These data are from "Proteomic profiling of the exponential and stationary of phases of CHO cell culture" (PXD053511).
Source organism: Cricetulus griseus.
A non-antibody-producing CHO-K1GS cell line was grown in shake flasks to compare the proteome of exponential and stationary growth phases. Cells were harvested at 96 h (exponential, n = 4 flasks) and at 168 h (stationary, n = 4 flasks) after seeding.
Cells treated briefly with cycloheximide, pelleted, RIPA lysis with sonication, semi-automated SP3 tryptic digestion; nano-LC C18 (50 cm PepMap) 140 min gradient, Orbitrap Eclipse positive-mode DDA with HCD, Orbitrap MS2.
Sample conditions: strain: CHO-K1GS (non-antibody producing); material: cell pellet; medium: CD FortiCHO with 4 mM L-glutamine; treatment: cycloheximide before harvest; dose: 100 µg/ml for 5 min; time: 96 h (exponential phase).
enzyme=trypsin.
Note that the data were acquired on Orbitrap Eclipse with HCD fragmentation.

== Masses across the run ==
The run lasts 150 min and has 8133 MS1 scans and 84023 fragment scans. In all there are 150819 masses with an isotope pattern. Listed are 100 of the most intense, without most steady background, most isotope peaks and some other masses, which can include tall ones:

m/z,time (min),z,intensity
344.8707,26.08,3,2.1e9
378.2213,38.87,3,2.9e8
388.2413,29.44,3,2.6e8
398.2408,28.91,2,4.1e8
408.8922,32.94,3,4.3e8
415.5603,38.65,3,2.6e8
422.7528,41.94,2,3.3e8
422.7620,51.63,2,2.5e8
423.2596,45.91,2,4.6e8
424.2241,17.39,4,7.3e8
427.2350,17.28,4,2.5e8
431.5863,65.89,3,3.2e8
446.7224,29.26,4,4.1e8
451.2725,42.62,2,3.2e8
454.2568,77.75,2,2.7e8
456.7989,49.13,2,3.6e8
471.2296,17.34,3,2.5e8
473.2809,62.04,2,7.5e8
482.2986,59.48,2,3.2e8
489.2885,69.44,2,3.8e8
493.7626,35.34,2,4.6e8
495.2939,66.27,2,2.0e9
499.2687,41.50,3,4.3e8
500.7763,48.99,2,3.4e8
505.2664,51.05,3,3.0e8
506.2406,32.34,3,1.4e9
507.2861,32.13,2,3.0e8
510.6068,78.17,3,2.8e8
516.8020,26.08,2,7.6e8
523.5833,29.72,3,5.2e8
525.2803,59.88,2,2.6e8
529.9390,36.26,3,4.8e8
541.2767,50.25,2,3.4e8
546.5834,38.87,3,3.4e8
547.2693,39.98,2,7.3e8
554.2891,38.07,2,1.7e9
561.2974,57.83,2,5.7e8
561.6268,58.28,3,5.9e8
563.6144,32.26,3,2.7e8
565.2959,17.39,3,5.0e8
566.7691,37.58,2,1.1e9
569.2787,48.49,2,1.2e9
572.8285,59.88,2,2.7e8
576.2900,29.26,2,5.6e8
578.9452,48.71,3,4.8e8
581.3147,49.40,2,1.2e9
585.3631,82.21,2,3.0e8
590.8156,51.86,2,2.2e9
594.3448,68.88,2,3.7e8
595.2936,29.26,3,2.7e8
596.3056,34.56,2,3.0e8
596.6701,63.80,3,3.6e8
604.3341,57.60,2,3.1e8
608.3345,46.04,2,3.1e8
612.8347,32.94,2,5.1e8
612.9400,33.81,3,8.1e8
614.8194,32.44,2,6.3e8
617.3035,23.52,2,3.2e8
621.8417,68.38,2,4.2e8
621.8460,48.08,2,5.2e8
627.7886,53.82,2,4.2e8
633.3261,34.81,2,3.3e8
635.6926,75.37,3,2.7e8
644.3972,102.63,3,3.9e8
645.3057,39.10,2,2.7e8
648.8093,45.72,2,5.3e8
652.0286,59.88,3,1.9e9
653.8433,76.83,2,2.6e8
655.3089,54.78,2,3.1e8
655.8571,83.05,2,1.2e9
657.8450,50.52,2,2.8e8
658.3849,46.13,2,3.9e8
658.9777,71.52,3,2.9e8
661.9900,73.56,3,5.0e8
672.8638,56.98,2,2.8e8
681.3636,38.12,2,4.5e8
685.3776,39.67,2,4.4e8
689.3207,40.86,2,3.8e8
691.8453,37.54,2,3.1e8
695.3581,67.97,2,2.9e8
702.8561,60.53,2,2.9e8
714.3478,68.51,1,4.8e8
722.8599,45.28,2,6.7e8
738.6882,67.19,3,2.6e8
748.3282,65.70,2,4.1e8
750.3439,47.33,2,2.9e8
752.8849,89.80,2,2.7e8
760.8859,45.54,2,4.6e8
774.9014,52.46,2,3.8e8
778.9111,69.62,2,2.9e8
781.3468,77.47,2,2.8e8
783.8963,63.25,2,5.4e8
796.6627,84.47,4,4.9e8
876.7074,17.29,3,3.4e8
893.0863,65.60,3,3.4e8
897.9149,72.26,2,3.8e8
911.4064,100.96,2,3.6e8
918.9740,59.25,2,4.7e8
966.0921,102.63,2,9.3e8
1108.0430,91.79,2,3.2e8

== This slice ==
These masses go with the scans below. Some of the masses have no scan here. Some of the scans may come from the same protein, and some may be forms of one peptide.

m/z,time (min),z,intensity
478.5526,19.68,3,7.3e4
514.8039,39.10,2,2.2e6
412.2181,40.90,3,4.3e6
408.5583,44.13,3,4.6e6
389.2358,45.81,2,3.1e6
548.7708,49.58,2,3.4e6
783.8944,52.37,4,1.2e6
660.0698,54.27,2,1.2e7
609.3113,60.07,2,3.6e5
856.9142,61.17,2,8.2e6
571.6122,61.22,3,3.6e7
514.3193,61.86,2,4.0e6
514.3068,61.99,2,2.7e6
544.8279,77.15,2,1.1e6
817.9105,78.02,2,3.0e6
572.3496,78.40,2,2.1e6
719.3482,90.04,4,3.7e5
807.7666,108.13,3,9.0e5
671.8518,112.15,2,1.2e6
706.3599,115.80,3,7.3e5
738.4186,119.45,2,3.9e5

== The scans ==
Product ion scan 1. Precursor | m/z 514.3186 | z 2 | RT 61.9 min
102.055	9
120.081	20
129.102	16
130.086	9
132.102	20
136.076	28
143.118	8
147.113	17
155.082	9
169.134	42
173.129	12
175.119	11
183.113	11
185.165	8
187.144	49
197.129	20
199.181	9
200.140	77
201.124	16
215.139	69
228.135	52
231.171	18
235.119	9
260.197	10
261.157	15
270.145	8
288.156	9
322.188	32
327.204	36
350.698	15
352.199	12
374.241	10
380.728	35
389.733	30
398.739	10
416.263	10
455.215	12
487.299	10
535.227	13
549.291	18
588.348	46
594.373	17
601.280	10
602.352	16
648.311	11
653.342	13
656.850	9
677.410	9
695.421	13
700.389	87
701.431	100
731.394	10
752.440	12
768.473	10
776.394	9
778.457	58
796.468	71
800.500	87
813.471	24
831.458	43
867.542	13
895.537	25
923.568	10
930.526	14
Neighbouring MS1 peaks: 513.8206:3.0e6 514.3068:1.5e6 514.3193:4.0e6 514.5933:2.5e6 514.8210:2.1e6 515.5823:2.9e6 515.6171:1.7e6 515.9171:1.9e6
Assignment: NLVLTALQR
Match confidence: 0.99
Peak annotations: {"y1": 175.119, "y3": 416.263, "y4": 487.299, "y5": 588.348, "y6": 701.431, "y7": 800.500, "b2": 228.135, "b3": 327.204, "a2": 200.140}
Probable second peptide in the scan: DNPHAIYEDLINK/3 at m/z 514.59, with y1 147.113, y2 261.157, y3 374.241, b5 535.227, y5 602.352, b6 648.311, y6 731.394

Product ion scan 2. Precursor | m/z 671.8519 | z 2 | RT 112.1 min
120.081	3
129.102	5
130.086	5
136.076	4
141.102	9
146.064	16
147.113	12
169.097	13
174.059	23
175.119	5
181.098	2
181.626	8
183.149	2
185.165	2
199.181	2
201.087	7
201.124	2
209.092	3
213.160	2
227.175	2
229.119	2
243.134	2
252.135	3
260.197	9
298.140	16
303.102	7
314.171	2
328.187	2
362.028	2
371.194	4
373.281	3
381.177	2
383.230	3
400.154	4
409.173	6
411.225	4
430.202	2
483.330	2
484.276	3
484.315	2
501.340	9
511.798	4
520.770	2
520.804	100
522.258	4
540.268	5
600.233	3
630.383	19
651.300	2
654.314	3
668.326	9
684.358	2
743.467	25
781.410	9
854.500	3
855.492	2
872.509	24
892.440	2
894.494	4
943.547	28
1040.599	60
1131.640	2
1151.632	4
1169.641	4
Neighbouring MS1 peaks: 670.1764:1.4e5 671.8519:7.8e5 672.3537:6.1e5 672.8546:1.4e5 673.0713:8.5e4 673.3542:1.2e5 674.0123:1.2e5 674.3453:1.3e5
Assignment: [+42.0106]-MEPAELEQILK
Match confidence: 0.99
Peak annotations: {"y1": 147.113, "y2": 260.197, "y3": 373.281, "y4": 501.340, "y5": 630.383, "y6": 743.467, "y7": 872.509, "y8": 943.547, "y9": 1040.599, "y9 2+": 520.804, "y10": 1169.641, "b1": 174.059, "b2": 303.102, "b3": 400.154, "b5": 600.233, "y1-H2O": 129.102, "y1-NH3": 130.086, "y4-H2O": 483.330, "y4-NH3": 484.315, "y7-H2O": 854.500, "y9-H2O 2+": 511.798, "y10-H2O": 1151.632, "a1": 146.064, "internal PA-CO": 141.102, "internal PA": 169.097, "internal IL-CO": 199.181, "internal AE": 201.087, "internal IL": 227.175, "internal EL": 243.134, "internal EPA": 298.140, "internal AEL": 314.171, "internal LEQ": 371.194, "internal PAEL": 411.225, "internal LEQI": 484.276, "internal PAELE": 540.268, "internal PAELEQ": 668.326}

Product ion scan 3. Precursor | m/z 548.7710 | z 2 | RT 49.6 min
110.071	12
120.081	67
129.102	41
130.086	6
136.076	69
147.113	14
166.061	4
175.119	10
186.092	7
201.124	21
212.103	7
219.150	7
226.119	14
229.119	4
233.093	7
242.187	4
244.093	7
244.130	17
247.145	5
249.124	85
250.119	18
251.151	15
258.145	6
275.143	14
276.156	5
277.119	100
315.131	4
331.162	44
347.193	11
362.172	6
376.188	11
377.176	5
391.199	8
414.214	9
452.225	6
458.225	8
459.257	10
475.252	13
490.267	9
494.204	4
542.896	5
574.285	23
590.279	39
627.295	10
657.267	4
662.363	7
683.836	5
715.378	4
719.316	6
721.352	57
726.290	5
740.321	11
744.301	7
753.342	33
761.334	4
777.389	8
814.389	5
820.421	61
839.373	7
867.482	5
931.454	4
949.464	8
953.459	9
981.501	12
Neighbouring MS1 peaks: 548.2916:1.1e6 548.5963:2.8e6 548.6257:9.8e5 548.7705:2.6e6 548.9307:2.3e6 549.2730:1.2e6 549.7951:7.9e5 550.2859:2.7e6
Assignment: FEVFDKPQS
Match confidence: 0.99
Peak annotations: {"y3": 331.162, "y4": 459.257, "y5": 574.285, "y6": 721.352, "y7": 820.421, "y8": 949.464, "b2": 277.119, "b3": 376.188, "y8-H2O": 931.454, "a2": 249.124, "internal EV-CO": 201.124, "internal VF-CO": 219.150, "internal PQ": 226.119, "internal EV": 229.119, "internal DK": 244.130, "internal VF": 247.145, "internal VFD": 362.172, "internal VFDK": 490.267, "immonium F": 120.081}
Probable second peptide in the scan: NYLHYSLYDQAEK/3 at m/z 548.60, with y1 147.113, y2 276.156, y3 347.193, b3 391.199, y4 475.252, y5 590.279, y6 753.342, y8 953.459

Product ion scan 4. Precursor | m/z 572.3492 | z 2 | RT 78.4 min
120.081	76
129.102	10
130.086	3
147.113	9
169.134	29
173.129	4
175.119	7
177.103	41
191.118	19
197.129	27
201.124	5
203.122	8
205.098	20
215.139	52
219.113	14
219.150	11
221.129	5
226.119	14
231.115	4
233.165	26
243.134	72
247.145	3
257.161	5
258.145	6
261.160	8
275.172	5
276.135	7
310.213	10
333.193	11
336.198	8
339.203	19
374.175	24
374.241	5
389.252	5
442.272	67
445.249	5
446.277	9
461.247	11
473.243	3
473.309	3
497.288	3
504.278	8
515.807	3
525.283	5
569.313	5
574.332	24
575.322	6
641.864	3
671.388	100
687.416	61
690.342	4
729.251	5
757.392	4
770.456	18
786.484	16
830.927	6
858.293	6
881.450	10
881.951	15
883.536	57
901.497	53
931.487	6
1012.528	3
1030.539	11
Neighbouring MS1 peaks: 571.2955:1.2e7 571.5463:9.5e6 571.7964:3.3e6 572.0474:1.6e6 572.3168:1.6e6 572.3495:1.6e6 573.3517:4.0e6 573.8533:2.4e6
Assignment: LFPVLLNTAR
Match confidence: 0.99
Peak annotations: {"y1": 175.119, "y4": 461.247, "y5": 574.332, "y6": 687.416, "y7": 786.484, "y8": 883.536, "y8 2+": 442.272, "y9 2+": 515.807, "b2": 261.160, "a2": 233.165, "internal PVL": 310.213, "immonium F": 120.081}
Probable second peptide in the scan: LEMVPQIWK/2 at m/z 572.32, with y1 147.113, b2 243.134, y2 333.193, b3 374.175, y3 446.277, b4 473.243, y5 671.388, y6 770.456, y7 901.497, y8 1030.539

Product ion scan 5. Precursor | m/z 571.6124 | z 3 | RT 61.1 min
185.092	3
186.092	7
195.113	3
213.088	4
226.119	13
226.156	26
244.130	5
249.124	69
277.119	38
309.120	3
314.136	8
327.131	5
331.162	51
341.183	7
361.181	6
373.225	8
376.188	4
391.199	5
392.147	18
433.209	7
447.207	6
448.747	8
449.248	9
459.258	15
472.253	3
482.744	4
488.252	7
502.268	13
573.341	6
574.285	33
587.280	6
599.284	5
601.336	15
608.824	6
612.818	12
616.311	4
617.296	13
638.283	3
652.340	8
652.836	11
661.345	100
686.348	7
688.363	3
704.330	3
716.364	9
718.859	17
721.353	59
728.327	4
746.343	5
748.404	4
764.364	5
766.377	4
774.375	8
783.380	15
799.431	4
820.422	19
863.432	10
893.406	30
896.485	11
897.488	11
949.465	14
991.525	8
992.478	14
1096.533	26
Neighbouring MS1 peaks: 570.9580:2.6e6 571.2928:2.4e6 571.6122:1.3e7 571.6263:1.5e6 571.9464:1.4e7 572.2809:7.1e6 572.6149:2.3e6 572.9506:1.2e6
Compared with scan 3, this peptide measures about 616.29 Da heavier. Recurring here: scan 3's b2, y3, y4, y5, y6, y7 and y8. Shifted by that mass: that scan's b3 to 992.478 (b8 here).
Assignment: FEDPKFEVFDKPQS
Match confidence: 0.99
Peak annotations: {"y3": 331.162, "y4": 459.258, "y5": 574.285, "y6": 721.353, "y6 2+": 361.181, "y7": 820.422, "y8": 949.465, "y9": 1096.533, "y10 2+": 612.818, "y11 2+": 661.345, "y12 2+": 718.859, "y13 2+": 783.380, "b2": 277.119, "b3": 392.147, "b5": 617.296, "b6": 764.364, "b7": 893.406, "b7 2+": 447.207, "b8": 992.478, "y3-NH3": 314.136, "y6-NH3": 704.330, "y11-H2O 2+": 652.340, "y11-NH3 2+": 652.836, "y13-H2O 2+": 774.375, "b5-H2O": 599.284, "a2": 249.124, "internal DP-CO": 185.092, "internal DP": 213.088, "internal PQ": 226.119, "internal PK": 226.156, "internal DK": 244.130, "internal DPK": 341.183, "internal PKF": 373.225, "internal FEV": 376.188, "internal FDK": 391.199, "internal DPKF": 488.252, "internal PKFE": 502.268, "internal PKFEV": 601.336, "internal PKFEVF": 748.404}

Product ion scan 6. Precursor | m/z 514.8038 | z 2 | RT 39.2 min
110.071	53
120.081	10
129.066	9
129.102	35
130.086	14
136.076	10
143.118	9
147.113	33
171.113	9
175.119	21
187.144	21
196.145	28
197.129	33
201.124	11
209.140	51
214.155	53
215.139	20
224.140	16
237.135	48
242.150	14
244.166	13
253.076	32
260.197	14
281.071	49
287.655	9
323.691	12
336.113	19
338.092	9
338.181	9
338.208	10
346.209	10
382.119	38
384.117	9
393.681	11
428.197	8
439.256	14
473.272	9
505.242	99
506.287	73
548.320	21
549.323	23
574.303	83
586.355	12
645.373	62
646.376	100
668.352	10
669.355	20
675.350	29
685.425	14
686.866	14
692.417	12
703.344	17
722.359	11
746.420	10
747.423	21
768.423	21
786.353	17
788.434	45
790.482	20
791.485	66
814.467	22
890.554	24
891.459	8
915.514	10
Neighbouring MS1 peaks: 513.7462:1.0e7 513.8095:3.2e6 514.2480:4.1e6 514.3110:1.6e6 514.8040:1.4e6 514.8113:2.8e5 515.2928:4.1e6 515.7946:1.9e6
Assignment: LTEVIASAPK
Match confidence: 0.99
Peak annotations: {"y1": 147.113, "y2": 244.166, "y5": 473.272, "y6": 586.355, "y7": 685.425, "y8": 814.467, "y9": 915.514, "b2": 215.139, "y1-H2O": 129.102, "y1-NH3": 130.086, "b2-H2O": 197.129, "a2": 187.144, "precursor-NH3 2+": 506.287}
Probable second peptide in the scan: QILTPMAQK/2 at m/z 515.29, with b2 242.150, y3 346.209, y5 574.303, y6 675.350, y7 788.434

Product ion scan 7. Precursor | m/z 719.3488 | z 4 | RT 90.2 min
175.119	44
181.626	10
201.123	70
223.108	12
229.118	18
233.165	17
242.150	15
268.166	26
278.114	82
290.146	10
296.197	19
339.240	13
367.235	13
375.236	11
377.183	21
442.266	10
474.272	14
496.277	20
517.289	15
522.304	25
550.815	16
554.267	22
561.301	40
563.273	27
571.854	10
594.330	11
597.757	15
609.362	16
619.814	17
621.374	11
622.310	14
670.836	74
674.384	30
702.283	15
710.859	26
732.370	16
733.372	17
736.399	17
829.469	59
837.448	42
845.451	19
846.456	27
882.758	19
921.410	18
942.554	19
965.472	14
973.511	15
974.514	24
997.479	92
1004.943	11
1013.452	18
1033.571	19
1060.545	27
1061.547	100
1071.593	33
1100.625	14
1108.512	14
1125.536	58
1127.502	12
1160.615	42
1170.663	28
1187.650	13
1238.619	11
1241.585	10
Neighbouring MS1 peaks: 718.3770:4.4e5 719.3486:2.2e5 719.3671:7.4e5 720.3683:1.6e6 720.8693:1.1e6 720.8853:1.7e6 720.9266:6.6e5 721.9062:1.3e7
Assignment: DLDDGEARDEEEKEPLPSLDVFLSR
Match confidence: 0.90
Peak annotations: {"y1": 175.119, "y3": 375.236, "y4": 522.304, "y5": 621.374, "y6": 736.399, "y9": 1033.571, "y9 2+": 517.289, "y23 3+": 882.758, "b2": 229.118, "b16 2+": 921.410, "b18 2+": 1013.452, "b20 2+": 1127.502, "b18-NH3 2+": 1004.943, "a2": 201.123}
Probable second peptide in the scan: LSIQC[+57.0215]YLSALDR/2 at m/z 719.87, with y2 290.146, b4 442.266, y4 474.272, y5 561.301, y6 674.384, y7 837.448, b8 965.472, y8 997.479, y9 1125.536, y10 1238.619

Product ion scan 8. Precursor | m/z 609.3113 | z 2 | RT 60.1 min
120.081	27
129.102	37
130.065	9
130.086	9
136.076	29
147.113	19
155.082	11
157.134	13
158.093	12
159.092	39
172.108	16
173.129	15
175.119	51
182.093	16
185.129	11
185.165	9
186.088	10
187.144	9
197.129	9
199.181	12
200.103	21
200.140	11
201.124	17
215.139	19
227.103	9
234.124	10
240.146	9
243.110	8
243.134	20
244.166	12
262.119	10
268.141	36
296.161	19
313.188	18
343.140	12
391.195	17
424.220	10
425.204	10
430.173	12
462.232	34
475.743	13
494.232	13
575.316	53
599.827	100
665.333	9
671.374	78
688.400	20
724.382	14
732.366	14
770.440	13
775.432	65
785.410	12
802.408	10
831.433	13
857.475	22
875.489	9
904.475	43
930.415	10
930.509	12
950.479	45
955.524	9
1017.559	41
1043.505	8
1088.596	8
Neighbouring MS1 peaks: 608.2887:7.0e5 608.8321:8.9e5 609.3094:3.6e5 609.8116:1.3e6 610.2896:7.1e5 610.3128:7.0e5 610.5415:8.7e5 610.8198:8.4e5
Assignment: [-17.0265]-QRPEMGTFLR
Match confidence: 0.90
Peak annotations: {"y1": 175.119, "y6": 724.382, "y8": 950.479, "y8 2+": 475.743, "b2": 268.141, "b4": 494.232, "b8": 930.415, "b9": 1043.505, "y1-NH3": 158.093, "a2": 240.146, "immonium F": 120.081}

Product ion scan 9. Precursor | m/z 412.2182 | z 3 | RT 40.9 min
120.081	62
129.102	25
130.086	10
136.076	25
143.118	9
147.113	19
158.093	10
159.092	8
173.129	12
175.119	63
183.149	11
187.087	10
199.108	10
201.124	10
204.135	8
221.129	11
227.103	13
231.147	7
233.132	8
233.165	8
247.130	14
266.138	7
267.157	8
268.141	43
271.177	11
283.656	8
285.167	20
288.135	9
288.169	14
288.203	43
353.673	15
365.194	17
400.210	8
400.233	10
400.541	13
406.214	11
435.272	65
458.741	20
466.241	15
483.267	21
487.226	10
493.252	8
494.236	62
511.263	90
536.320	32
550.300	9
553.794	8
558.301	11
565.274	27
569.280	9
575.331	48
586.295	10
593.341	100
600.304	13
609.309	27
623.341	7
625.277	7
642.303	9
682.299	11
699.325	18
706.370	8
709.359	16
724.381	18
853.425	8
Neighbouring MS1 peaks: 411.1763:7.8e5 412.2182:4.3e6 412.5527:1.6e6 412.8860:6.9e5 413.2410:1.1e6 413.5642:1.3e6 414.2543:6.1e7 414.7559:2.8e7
Against scan 8, the neutral mass is about 17.02 Da heavier. Shared peaks include scan 8's y1 and y6. Moved by the same mass: that scan's b2 to 285.167, b4 to 511.263.
Assignment: QRPEMGTFLR
Match confidence: 0.99
Peak annotations: {"y1": 175.119, "y2": 288.203, "y3": 435.272, "y4": 536.320, "y5": 593.341, "y6": 724.381, "y7": 853.425, "y9 2+": 553.794, "b2": 285.167, "b4": 511.263, "b5": 642.303, "b6": 699.325, "y1-NH3": 158.093, "y2-NH3": 271.177, "y5-H2O": 575.331, "y5-H2O 2+": 288.169, "y6-H2O": 706.370, "b2-H2O": 267.157, "b2-NH3": 268.141, "b3-NH3": 365.194, "b4-H2O": 493.252, "b4-NH3": 494.236, "b4-H2O 2+": 247.130, "b5-NH3": 625.277, "b6-NH3": 682.299, "a4": 483.267, "precursor-H2O 3+": 406.214, "internal PE-CO": 199.108, "internal PE": 227.103, "immonium F": 120.081}

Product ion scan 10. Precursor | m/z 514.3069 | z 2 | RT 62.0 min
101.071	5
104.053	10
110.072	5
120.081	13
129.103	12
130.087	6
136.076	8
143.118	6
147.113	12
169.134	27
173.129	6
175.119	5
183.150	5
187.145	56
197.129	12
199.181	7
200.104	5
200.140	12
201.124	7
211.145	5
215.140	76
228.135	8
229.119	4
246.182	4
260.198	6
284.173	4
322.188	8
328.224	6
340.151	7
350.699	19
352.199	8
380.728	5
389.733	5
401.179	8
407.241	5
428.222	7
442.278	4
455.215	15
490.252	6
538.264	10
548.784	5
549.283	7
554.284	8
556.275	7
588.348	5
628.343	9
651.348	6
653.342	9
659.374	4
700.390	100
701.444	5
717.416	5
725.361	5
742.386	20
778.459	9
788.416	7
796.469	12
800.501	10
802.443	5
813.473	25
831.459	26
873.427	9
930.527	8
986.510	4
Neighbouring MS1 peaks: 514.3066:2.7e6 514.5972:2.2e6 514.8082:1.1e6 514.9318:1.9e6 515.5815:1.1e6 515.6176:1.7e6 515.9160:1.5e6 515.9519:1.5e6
Assignment: TLIPIDEVK
Match confidence: 0.99
Peak annotations: {"y1": 147.113, "y2": 246.182, "y4": 490.252, "y6": 700.390, "y6 2+": 350.699, "y7": 813.473, "y7 2+": 407.241, "b2": 215.140, "b3": 328.224, "y1-H2O": 129.103, "y1-NH3": 130.087, "b2-H2O": 197.129, "a2": 187.145, "internal IP-CO": 183.150, "internal ID-CO": 201.124, "internal IP": 211.145, "internal ID": 229.119, "internal PIDE": 455.215, "internal PIDEV": 554.284}
Probable second peptide in the scan: QDLAQLMNLSGSHK/3 at m/z 514.60, with y2 284.173, b5 556.275, y6 628.343, y7 742.386, y8 873.427, y9 986.510

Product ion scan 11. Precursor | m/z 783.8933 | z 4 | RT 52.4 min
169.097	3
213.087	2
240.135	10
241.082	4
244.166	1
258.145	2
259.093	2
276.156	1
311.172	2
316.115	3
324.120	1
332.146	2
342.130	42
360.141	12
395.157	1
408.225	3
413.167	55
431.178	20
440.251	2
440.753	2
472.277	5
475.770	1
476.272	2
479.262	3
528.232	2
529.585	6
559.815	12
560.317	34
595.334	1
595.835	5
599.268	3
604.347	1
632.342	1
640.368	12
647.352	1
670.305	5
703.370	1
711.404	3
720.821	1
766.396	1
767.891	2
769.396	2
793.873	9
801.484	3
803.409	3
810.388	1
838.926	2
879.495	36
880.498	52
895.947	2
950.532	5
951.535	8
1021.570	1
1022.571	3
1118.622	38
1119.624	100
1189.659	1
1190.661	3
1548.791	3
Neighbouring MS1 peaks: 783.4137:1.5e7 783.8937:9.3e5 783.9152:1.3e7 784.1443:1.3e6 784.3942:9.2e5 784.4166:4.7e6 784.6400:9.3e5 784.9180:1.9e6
Assignment: none found

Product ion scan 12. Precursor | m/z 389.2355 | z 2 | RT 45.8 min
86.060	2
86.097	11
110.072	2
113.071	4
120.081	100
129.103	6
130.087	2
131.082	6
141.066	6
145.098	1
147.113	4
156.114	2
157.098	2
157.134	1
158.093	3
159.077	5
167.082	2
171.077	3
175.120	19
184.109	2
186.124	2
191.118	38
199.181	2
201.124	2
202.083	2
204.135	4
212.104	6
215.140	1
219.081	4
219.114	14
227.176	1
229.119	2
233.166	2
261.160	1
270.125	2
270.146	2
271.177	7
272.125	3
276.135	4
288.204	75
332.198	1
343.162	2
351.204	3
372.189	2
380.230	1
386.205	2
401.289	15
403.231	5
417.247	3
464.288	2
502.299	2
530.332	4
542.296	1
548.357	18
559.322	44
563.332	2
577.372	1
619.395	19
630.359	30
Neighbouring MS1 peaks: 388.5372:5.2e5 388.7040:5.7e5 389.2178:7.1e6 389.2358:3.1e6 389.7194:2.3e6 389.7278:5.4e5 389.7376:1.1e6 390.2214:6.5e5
Assignment: GTAFIIR
Match confidence: 0.85
Peak annotations: {"y1": 175.120, "y2": 288.204, "y3": 401.289, "y4": 548.357, "y5": 619.395, "b2": 159.077, "y1-NH3": 158.093, "y2-NH3": 271.177, "b2-H2O": 141.066, "b3-H2O": 212.104, "a2": 131.082, "precursor-H2O 2+": 380.230, "internal AF-CO": 191.118, "internal II-CO": 199.181, "internal AF": 219.114, "internal II": 227.176, "internal FI-CO": 233.166, "internal FI": 261.160, "internal AFI": 332.198, "immonium L/I": 86.097, "immonium F": 120.081}

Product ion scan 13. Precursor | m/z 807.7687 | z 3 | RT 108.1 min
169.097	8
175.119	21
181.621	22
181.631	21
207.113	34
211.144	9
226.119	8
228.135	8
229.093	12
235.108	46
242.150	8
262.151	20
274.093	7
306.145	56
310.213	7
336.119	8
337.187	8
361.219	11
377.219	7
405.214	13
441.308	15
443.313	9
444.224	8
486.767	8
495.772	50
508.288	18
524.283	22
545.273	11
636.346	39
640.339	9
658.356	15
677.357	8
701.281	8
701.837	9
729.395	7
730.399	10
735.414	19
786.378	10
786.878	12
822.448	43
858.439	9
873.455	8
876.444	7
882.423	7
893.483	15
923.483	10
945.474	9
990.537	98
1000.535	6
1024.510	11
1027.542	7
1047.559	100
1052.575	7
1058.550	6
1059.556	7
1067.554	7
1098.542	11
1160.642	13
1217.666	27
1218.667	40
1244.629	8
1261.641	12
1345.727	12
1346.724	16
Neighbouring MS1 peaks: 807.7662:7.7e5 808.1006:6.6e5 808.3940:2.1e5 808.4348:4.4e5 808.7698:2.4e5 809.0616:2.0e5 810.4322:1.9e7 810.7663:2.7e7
Assignment: SFAVGTLAESIQGLGPASVQFVSR
Match confidence: 0.99
Peak annotations: {"y1": 175.119, "y2": 262.151, "y3": 361.219, "y4": 508.288, "y5": 636.346, "y6": 735.414, "y7": 822.448, "y8": 893.483, "y9": 990.537, "y9 2+": 495.772, "y10": 1047.559, "y10 2+": 524.283, "y11": 1160.642, "y12": 1217.666, "y13": 1345.727, "y17 2+": 873.455, "b2": 235.108, "b3": 306.145, "b4": 405.214, "b9": 876.444, "b13": 1261.641, "y9-H2O 2+": 486.767, "y20-NH3 2+": 1000.535, "b5-H2O": 444.224, "b6-H2O": 545.273, "b7-H2O": 658.356, "b8-H2O": 729.395, "b9-H2O": 858.439, "b10-H2O": 945.474, "b11-H2O": 1058.550, "a2": 207.113, "a4": 377.219, "internal PA": 169.097, "internal GPA": 226.119, "internal VQ": 228.135, "internal IQ": 242.150, "b11-H2O isotope": 1059.556, "y12 isotope": 1218.667, "y13 isotope": 1346.724}

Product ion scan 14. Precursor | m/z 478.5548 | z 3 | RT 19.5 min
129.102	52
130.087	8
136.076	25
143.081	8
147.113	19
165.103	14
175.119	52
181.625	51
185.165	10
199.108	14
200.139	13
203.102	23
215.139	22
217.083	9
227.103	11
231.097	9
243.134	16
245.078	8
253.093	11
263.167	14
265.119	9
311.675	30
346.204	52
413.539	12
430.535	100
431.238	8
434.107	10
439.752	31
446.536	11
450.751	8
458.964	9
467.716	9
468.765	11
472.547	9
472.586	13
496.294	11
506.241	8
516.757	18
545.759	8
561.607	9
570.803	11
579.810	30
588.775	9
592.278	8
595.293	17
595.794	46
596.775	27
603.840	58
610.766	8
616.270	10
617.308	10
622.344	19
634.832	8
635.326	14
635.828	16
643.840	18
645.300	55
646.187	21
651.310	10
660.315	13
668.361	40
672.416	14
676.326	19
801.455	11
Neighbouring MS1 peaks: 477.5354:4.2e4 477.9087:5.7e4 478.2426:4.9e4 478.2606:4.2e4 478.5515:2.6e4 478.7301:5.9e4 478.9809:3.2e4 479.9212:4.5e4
Assignment: no confident match

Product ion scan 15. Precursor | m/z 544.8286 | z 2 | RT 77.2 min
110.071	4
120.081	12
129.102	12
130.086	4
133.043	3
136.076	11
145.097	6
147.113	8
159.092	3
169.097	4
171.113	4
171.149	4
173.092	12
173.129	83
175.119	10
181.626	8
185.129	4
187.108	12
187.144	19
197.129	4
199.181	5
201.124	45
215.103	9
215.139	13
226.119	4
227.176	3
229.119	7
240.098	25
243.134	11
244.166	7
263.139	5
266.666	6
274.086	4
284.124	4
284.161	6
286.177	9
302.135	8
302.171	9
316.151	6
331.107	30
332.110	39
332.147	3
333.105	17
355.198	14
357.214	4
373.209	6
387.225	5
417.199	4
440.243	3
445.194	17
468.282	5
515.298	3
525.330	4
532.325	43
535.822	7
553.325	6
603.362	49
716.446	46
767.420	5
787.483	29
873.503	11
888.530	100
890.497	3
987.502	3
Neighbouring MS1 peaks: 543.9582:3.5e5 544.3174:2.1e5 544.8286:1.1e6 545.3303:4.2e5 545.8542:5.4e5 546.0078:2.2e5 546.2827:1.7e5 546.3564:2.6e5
Assignment: TVTALAPFLR
Match confidence: 0.99
Peak annotations: {"y1": 175.119, "y4": 532.325, "y5": 603.362, "y6": 716.446, "y7": 787.483, "y8": 888.530, "b2": 201.124, "b3": 302.171, "b4": 373.209, "y4-NH3": 515.298, "b3-H2O": 284.161, "b4-H2O": 355.198, "b5-H2O": 468.282, "a2": 173.129, "precursor-H2O 2+": 535.822, "internal TA-CO": 145.097, "internal AP": 169.097, "internal TA": 173.092, "internal AL": 185.129, "internal TAL": 286.177, "internal TALA": 357.214, "immonium F": 120.081}

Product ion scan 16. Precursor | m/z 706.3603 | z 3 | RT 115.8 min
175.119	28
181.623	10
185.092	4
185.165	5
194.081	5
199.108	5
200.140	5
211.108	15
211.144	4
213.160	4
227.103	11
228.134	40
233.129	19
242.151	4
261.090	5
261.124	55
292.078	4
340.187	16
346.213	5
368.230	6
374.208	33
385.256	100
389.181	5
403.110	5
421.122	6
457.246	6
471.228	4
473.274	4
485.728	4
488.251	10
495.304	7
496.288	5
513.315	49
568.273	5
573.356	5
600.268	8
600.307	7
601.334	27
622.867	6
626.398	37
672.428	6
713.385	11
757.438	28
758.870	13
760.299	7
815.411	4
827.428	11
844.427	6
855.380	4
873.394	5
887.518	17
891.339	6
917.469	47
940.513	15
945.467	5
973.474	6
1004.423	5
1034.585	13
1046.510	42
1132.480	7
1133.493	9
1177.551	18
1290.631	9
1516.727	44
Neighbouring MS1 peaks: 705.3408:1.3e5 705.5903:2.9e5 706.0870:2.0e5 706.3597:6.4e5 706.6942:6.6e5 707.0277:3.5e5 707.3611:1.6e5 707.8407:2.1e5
Assignment: VQPYIPELMEC[+57.0215]MLQPLR
Match confidence: 0.99
Peak annotations: {"y1": 175.119, "y3": 385.256, "y4": 513.315, "y5": 626.398, "y6": 757.438, "y7": 917.469, "y8": 1046.510, "y9": 1177.551, "y10": 1290.631, "y12": 1516.727, "y12 2+": 758.870, "y13 2+": 815.411, "y15 2+": 945.467, "b2": 228.134, "b4": 488.251, "b5": 601.334, "b7": 827.428, "b8": 940.513, "y3-NH3": 368.230, "y4-H2O": 495.304, "y4-NH3": 496.288, "b2-NH3": 211.108, "b4-NH3": 471.228, "a2": 200.140, "internal PE-CO": 199.108, "internal IP": 211.144, "internal PE": 227.103, "internal PY-CO": 233.129, "internal LQ": 242.151, "internal ME": 261.090, "internal PY": 261.124, "internal C[+57.0215]M": 292.078, "internal IPE": 340.187, "internal PYI": 374.208, "internal QPY": 389.181, "internal MEC[+57.0215]-H2O": 403.110, "internal MEC[+57.0215]": 421.122, "internal PELME": 600.268, "internal PYIPEL": 713.385, "internal PELMEC[+57.0215]": 760.299}

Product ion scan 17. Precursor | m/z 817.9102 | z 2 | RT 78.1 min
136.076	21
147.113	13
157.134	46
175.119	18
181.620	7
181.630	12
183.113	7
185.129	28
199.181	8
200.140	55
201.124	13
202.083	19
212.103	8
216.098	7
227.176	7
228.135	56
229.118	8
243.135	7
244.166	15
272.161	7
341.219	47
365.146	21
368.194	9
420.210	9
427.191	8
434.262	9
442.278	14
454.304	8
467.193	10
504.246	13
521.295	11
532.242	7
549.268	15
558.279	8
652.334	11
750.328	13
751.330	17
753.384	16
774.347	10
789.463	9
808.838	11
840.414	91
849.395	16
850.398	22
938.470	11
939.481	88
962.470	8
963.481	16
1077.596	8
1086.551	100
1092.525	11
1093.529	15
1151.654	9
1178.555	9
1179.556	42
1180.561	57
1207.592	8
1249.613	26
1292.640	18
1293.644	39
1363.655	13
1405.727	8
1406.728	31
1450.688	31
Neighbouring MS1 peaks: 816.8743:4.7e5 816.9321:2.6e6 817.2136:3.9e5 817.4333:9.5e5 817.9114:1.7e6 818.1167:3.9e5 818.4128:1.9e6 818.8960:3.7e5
Assignment: AISNYFVSTMSSSIK
Match confidence: 0.99
Peak annotations: {"y1": 147.113, "y4": 434.262, "y5": 521.295, "y6": 652.334, "y7": 753.384, "y8": 840.414, "y9": 939.481, "y10": 1086.551, "y11": 1249.613, "y12": 1363.655, "y13": 1450.688, "b2": 185.129, "b3": 272.161, "b5": 549.268, "b4-H2O": 368.194, "b5-NH3": 532.242, "a2": 157.134, "a3": 244.166, "internal IS-H2O": 183.113, "internal IS": 201.124, "internal SN": 202.083, "internal SNY": 365.146, "immonium Y": 136.076}
Probable second peptide in the scan: NILLSEIVNTDSGEK/2 at m/z 816.43, with b2 228.135, b3 341.219, y4 420.210, b4 454.304, y7 750.328, y8 849.395, y11 1178.555

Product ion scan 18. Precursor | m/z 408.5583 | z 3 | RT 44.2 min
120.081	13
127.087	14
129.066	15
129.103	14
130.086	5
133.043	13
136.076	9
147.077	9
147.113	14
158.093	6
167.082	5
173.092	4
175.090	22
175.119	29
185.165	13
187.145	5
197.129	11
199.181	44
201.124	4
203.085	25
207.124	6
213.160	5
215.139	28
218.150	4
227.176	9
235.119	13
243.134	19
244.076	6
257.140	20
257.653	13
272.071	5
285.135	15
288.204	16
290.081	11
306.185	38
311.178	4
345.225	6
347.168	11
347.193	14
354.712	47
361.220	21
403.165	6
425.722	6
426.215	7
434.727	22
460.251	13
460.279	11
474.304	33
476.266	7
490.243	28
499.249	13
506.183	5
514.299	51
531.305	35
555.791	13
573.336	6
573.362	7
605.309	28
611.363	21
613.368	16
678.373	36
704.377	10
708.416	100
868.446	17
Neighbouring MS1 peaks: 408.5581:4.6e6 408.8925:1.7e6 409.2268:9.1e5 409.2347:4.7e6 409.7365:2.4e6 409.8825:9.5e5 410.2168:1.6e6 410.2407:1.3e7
Assignment: LLEC[+57.0215]PHLSVR
Match confidence: 0.99
Peak annotations: {"y1": 175.119, "y3": 361.220, "y4": 474.304, "y5": 611.363, "y5 2+": 306.185, "y6": 708.416, "y6 2+": 354.712, "y7": 868.446, "y7 2+": 434.727, "y8 2+": 499.249, "y9 2+": 555.791, "b2": 227.176, "y1-NH3": 158.093, "y7-H2O 2+": 425.722, "y7-NH3 2+": 426.215, "y8-H2O 2+": 490.243, "a2": 199.181, "internal LS": 201.124, "internal PH-CO": 207.124, "internal LE-CO": 215.139, "internal PH": 235.119, "internal LE": 243.134, "internal EC[+57.0215]-H2O": 272.071, "internal EC[+57.0215]": 290.081, "internal LEC[+57.0215]": 403.165, "immonium C(cam)": 133.043}

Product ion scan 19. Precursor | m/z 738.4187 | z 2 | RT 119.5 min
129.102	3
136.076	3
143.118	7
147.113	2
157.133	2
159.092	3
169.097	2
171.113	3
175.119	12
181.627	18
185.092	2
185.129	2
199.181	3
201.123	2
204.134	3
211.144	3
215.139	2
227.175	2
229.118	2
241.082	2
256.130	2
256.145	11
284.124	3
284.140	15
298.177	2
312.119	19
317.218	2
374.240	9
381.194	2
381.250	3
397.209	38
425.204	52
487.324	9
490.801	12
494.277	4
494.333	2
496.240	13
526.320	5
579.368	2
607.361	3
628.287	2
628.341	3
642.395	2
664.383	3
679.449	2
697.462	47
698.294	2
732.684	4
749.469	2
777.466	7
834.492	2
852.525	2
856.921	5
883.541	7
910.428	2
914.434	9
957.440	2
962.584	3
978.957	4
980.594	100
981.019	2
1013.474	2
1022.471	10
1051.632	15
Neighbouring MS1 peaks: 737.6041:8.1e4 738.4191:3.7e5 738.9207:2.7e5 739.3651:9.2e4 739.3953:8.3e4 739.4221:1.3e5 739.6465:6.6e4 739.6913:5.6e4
Assignment: [-17.0265]-QEALAPWPIIGLGK
Match confidence: 0.99
Peak annotations: {"y1": 147.113, "y2": 204.134, "y3": 317.218, "y4": 374.240, "y5": 487.324, "y7": 697.462, "y8": 883.541, "y9": 980.594, "y9 2+": 490.801, "y10": 1051.632, "y10 2+": 526.320, "b2": 241.082, "b3": 312.119, "b4": 425.204, "b5": 496.240, "y1-H2O": 129.102, "a3": 284.124, "a4": 397.209, "internal IG-CO": 143.118, "internal AL-CO": 157.133, "internal AP": 169.097, "internal IG": 171.113, "internal AL": 185.129, "internal II-CO": 199.181, "internal PI": 211.144, "internal II": 227.175, "internal PW-CO": 256.145, "internal PW": 284.140, "internal PWP": 381.194, "internal PIIG": 381.250, "internal PWPI": 494.277, "internal PIIGL": 494.333, "internal PWPII": 607.361, "internal PWPIIG": 664.383, "immonium W": 159.092}

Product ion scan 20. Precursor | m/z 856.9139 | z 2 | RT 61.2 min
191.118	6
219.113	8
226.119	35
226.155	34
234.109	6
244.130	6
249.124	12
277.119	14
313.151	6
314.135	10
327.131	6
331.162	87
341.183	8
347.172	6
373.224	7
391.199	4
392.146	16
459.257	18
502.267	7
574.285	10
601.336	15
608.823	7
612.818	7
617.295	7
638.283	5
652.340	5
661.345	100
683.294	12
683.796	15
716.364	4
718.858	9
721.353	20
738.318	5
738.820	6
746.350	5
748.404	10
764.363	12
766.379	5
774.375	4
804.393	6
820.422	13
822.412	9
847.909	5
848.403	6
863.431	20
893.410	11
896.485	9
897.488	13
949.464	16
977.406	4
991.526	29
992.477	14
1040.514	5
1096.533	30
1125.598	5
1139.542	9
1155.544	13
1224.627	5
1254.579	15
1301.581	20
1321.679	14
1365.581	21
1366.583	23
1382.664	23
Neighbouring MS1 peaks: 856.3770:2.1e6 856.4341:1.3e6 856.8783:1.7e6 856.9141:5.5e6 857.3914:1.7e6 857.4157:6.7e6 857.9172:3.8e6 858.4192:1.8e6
The same neutral mass as scan 5, in a different charge state and at about the same time. Recurring here: that scan's y5, y6, y7, y8, y9, y10 2+, y11 2+ and y12 2+.
Assignment: FEDPKFEVFDKPQS
Match confidence: 0.99
Peak annotations: {"y2": 234.109, "y3": 331.162, "y4": 459.257, "y5": 574.285, "y6": 721.353, "y7": 820.422, "y8": 949.464, "y9": 1096.533, "y10": 1224.627, "y10 2+": 612.818, "y11": 1321.679, "y11 2+": 661.345, "y12 2+": 718.858, "b2": 277.119, "b3": 392.146, "b5": 617.295, "b6": 764.363, "b7": 893.410, "b8": 992.477, "b9": 1139.542, "b10": 1254.579, "b11": 1382.664, "b13 2+": 804.393, "y3-H2O": 313.151, "y3-NH3": 314.135, "y11-H2O 2+": 652.340, "y13-H2O 2+": 774.375, "b6-H2O": 746.350, "a2": 249.124, "precursor-H2O 2+": 847.909, "precursor-NH3 2+": 848.403, "internal PQ": 226.119, "internal PK": 226.155, "internal DK": 244.130, "internal DPK": 341.183, "internal PKF": 373.224, "internal FDK": 391.199, "internal PKFE": 502.267, "internal PKFEV": 601.336, "internal PKFEVF": 748.404}

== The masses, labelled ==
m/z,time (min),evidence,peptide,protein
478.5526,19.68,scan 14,unknown,-
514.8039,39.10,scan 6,LTEVIASAPK,Ribosome quality control complex subunit NEMF (A0A8C2MHG6)
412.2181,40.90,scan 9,QRPEMGTFLR,Tmem245
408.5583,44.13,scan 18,LLEC[+57.0215]PHLSVR,Ipo4
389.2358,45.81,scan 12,GTAFIIR,-
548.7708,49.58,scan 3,FEVFDKPQS,"ATP synthase peripheral stalk subunit F6, mitochondrial (A0A061IAP6)"
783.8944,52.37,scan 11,unknown,-
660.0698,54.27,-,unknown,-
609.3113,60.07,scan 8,[-17.0265]-QRPEMGTFLR,Tmem245
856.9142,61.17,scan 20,FEDPKFEVFDKPQS,"ATP synthase peripheral stalk subunit F6, mitochondrial (A0A061IAP6)"
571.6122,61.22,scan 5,FEDPKFEVFDKPQS,"ATP synthase peripheral stalk subunit F6, mitochondrial (A0A061IAP6)"
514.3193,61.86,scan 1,NLVLTALQR,Ipo4
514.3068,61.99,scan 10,TLIPIDEVK,Ipo4
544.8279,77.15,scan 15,TVTALAPFLR,Ipo4
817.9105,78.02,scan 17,AISNYFVSTMSSSIK,Core histone macro-H2A (A0A9J7JIW9)
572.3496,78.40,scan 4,LFPVLLNTAR,Ipo4
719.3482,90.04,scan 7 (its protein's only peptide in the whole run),DLDDGEARDEEEKEPLPSLDVFLSR,Ess2 (rests on one peptide)
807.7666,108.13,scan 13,SFAVGTLAESIQGLGPASVQFVSR,Ipo4
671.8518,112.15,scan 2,[+42.0106]-MEPAELEQILK,Ipo4
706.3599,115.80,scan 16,VQPYIPELMEC[+57.0215]MLQPLR,Ipo4
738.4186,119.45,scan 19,[-17.0265]-QEALAPWPIIGLGK,Tmem245

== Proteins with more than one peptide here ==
- Scans 1, 2, 4, 10, 13, 15, 16 and 18: 8 peptides of Importin-4 isoform X1 (Ipo4, A0A9J7HGI5). These scans cover residues 1-11, 82-90, 183-192, 212-220, 473-489, 705-714 and 876-909 of its 1114 residues.
- Scans 3, 5 and 20: 2 peptides of ATP synthase peripheral stalk subunit F6, mitochondrial (H671_4g12026, A0A061IAP6). These scans cover residues 138-151 of its 151 residues.
- Scans 8, 9 and 19: 2 peptides of Transmembrane protein 245 (Tmem245, A0A8C2MMA4). These scans cover residues 335-344 and 416-429 of its 880 residues.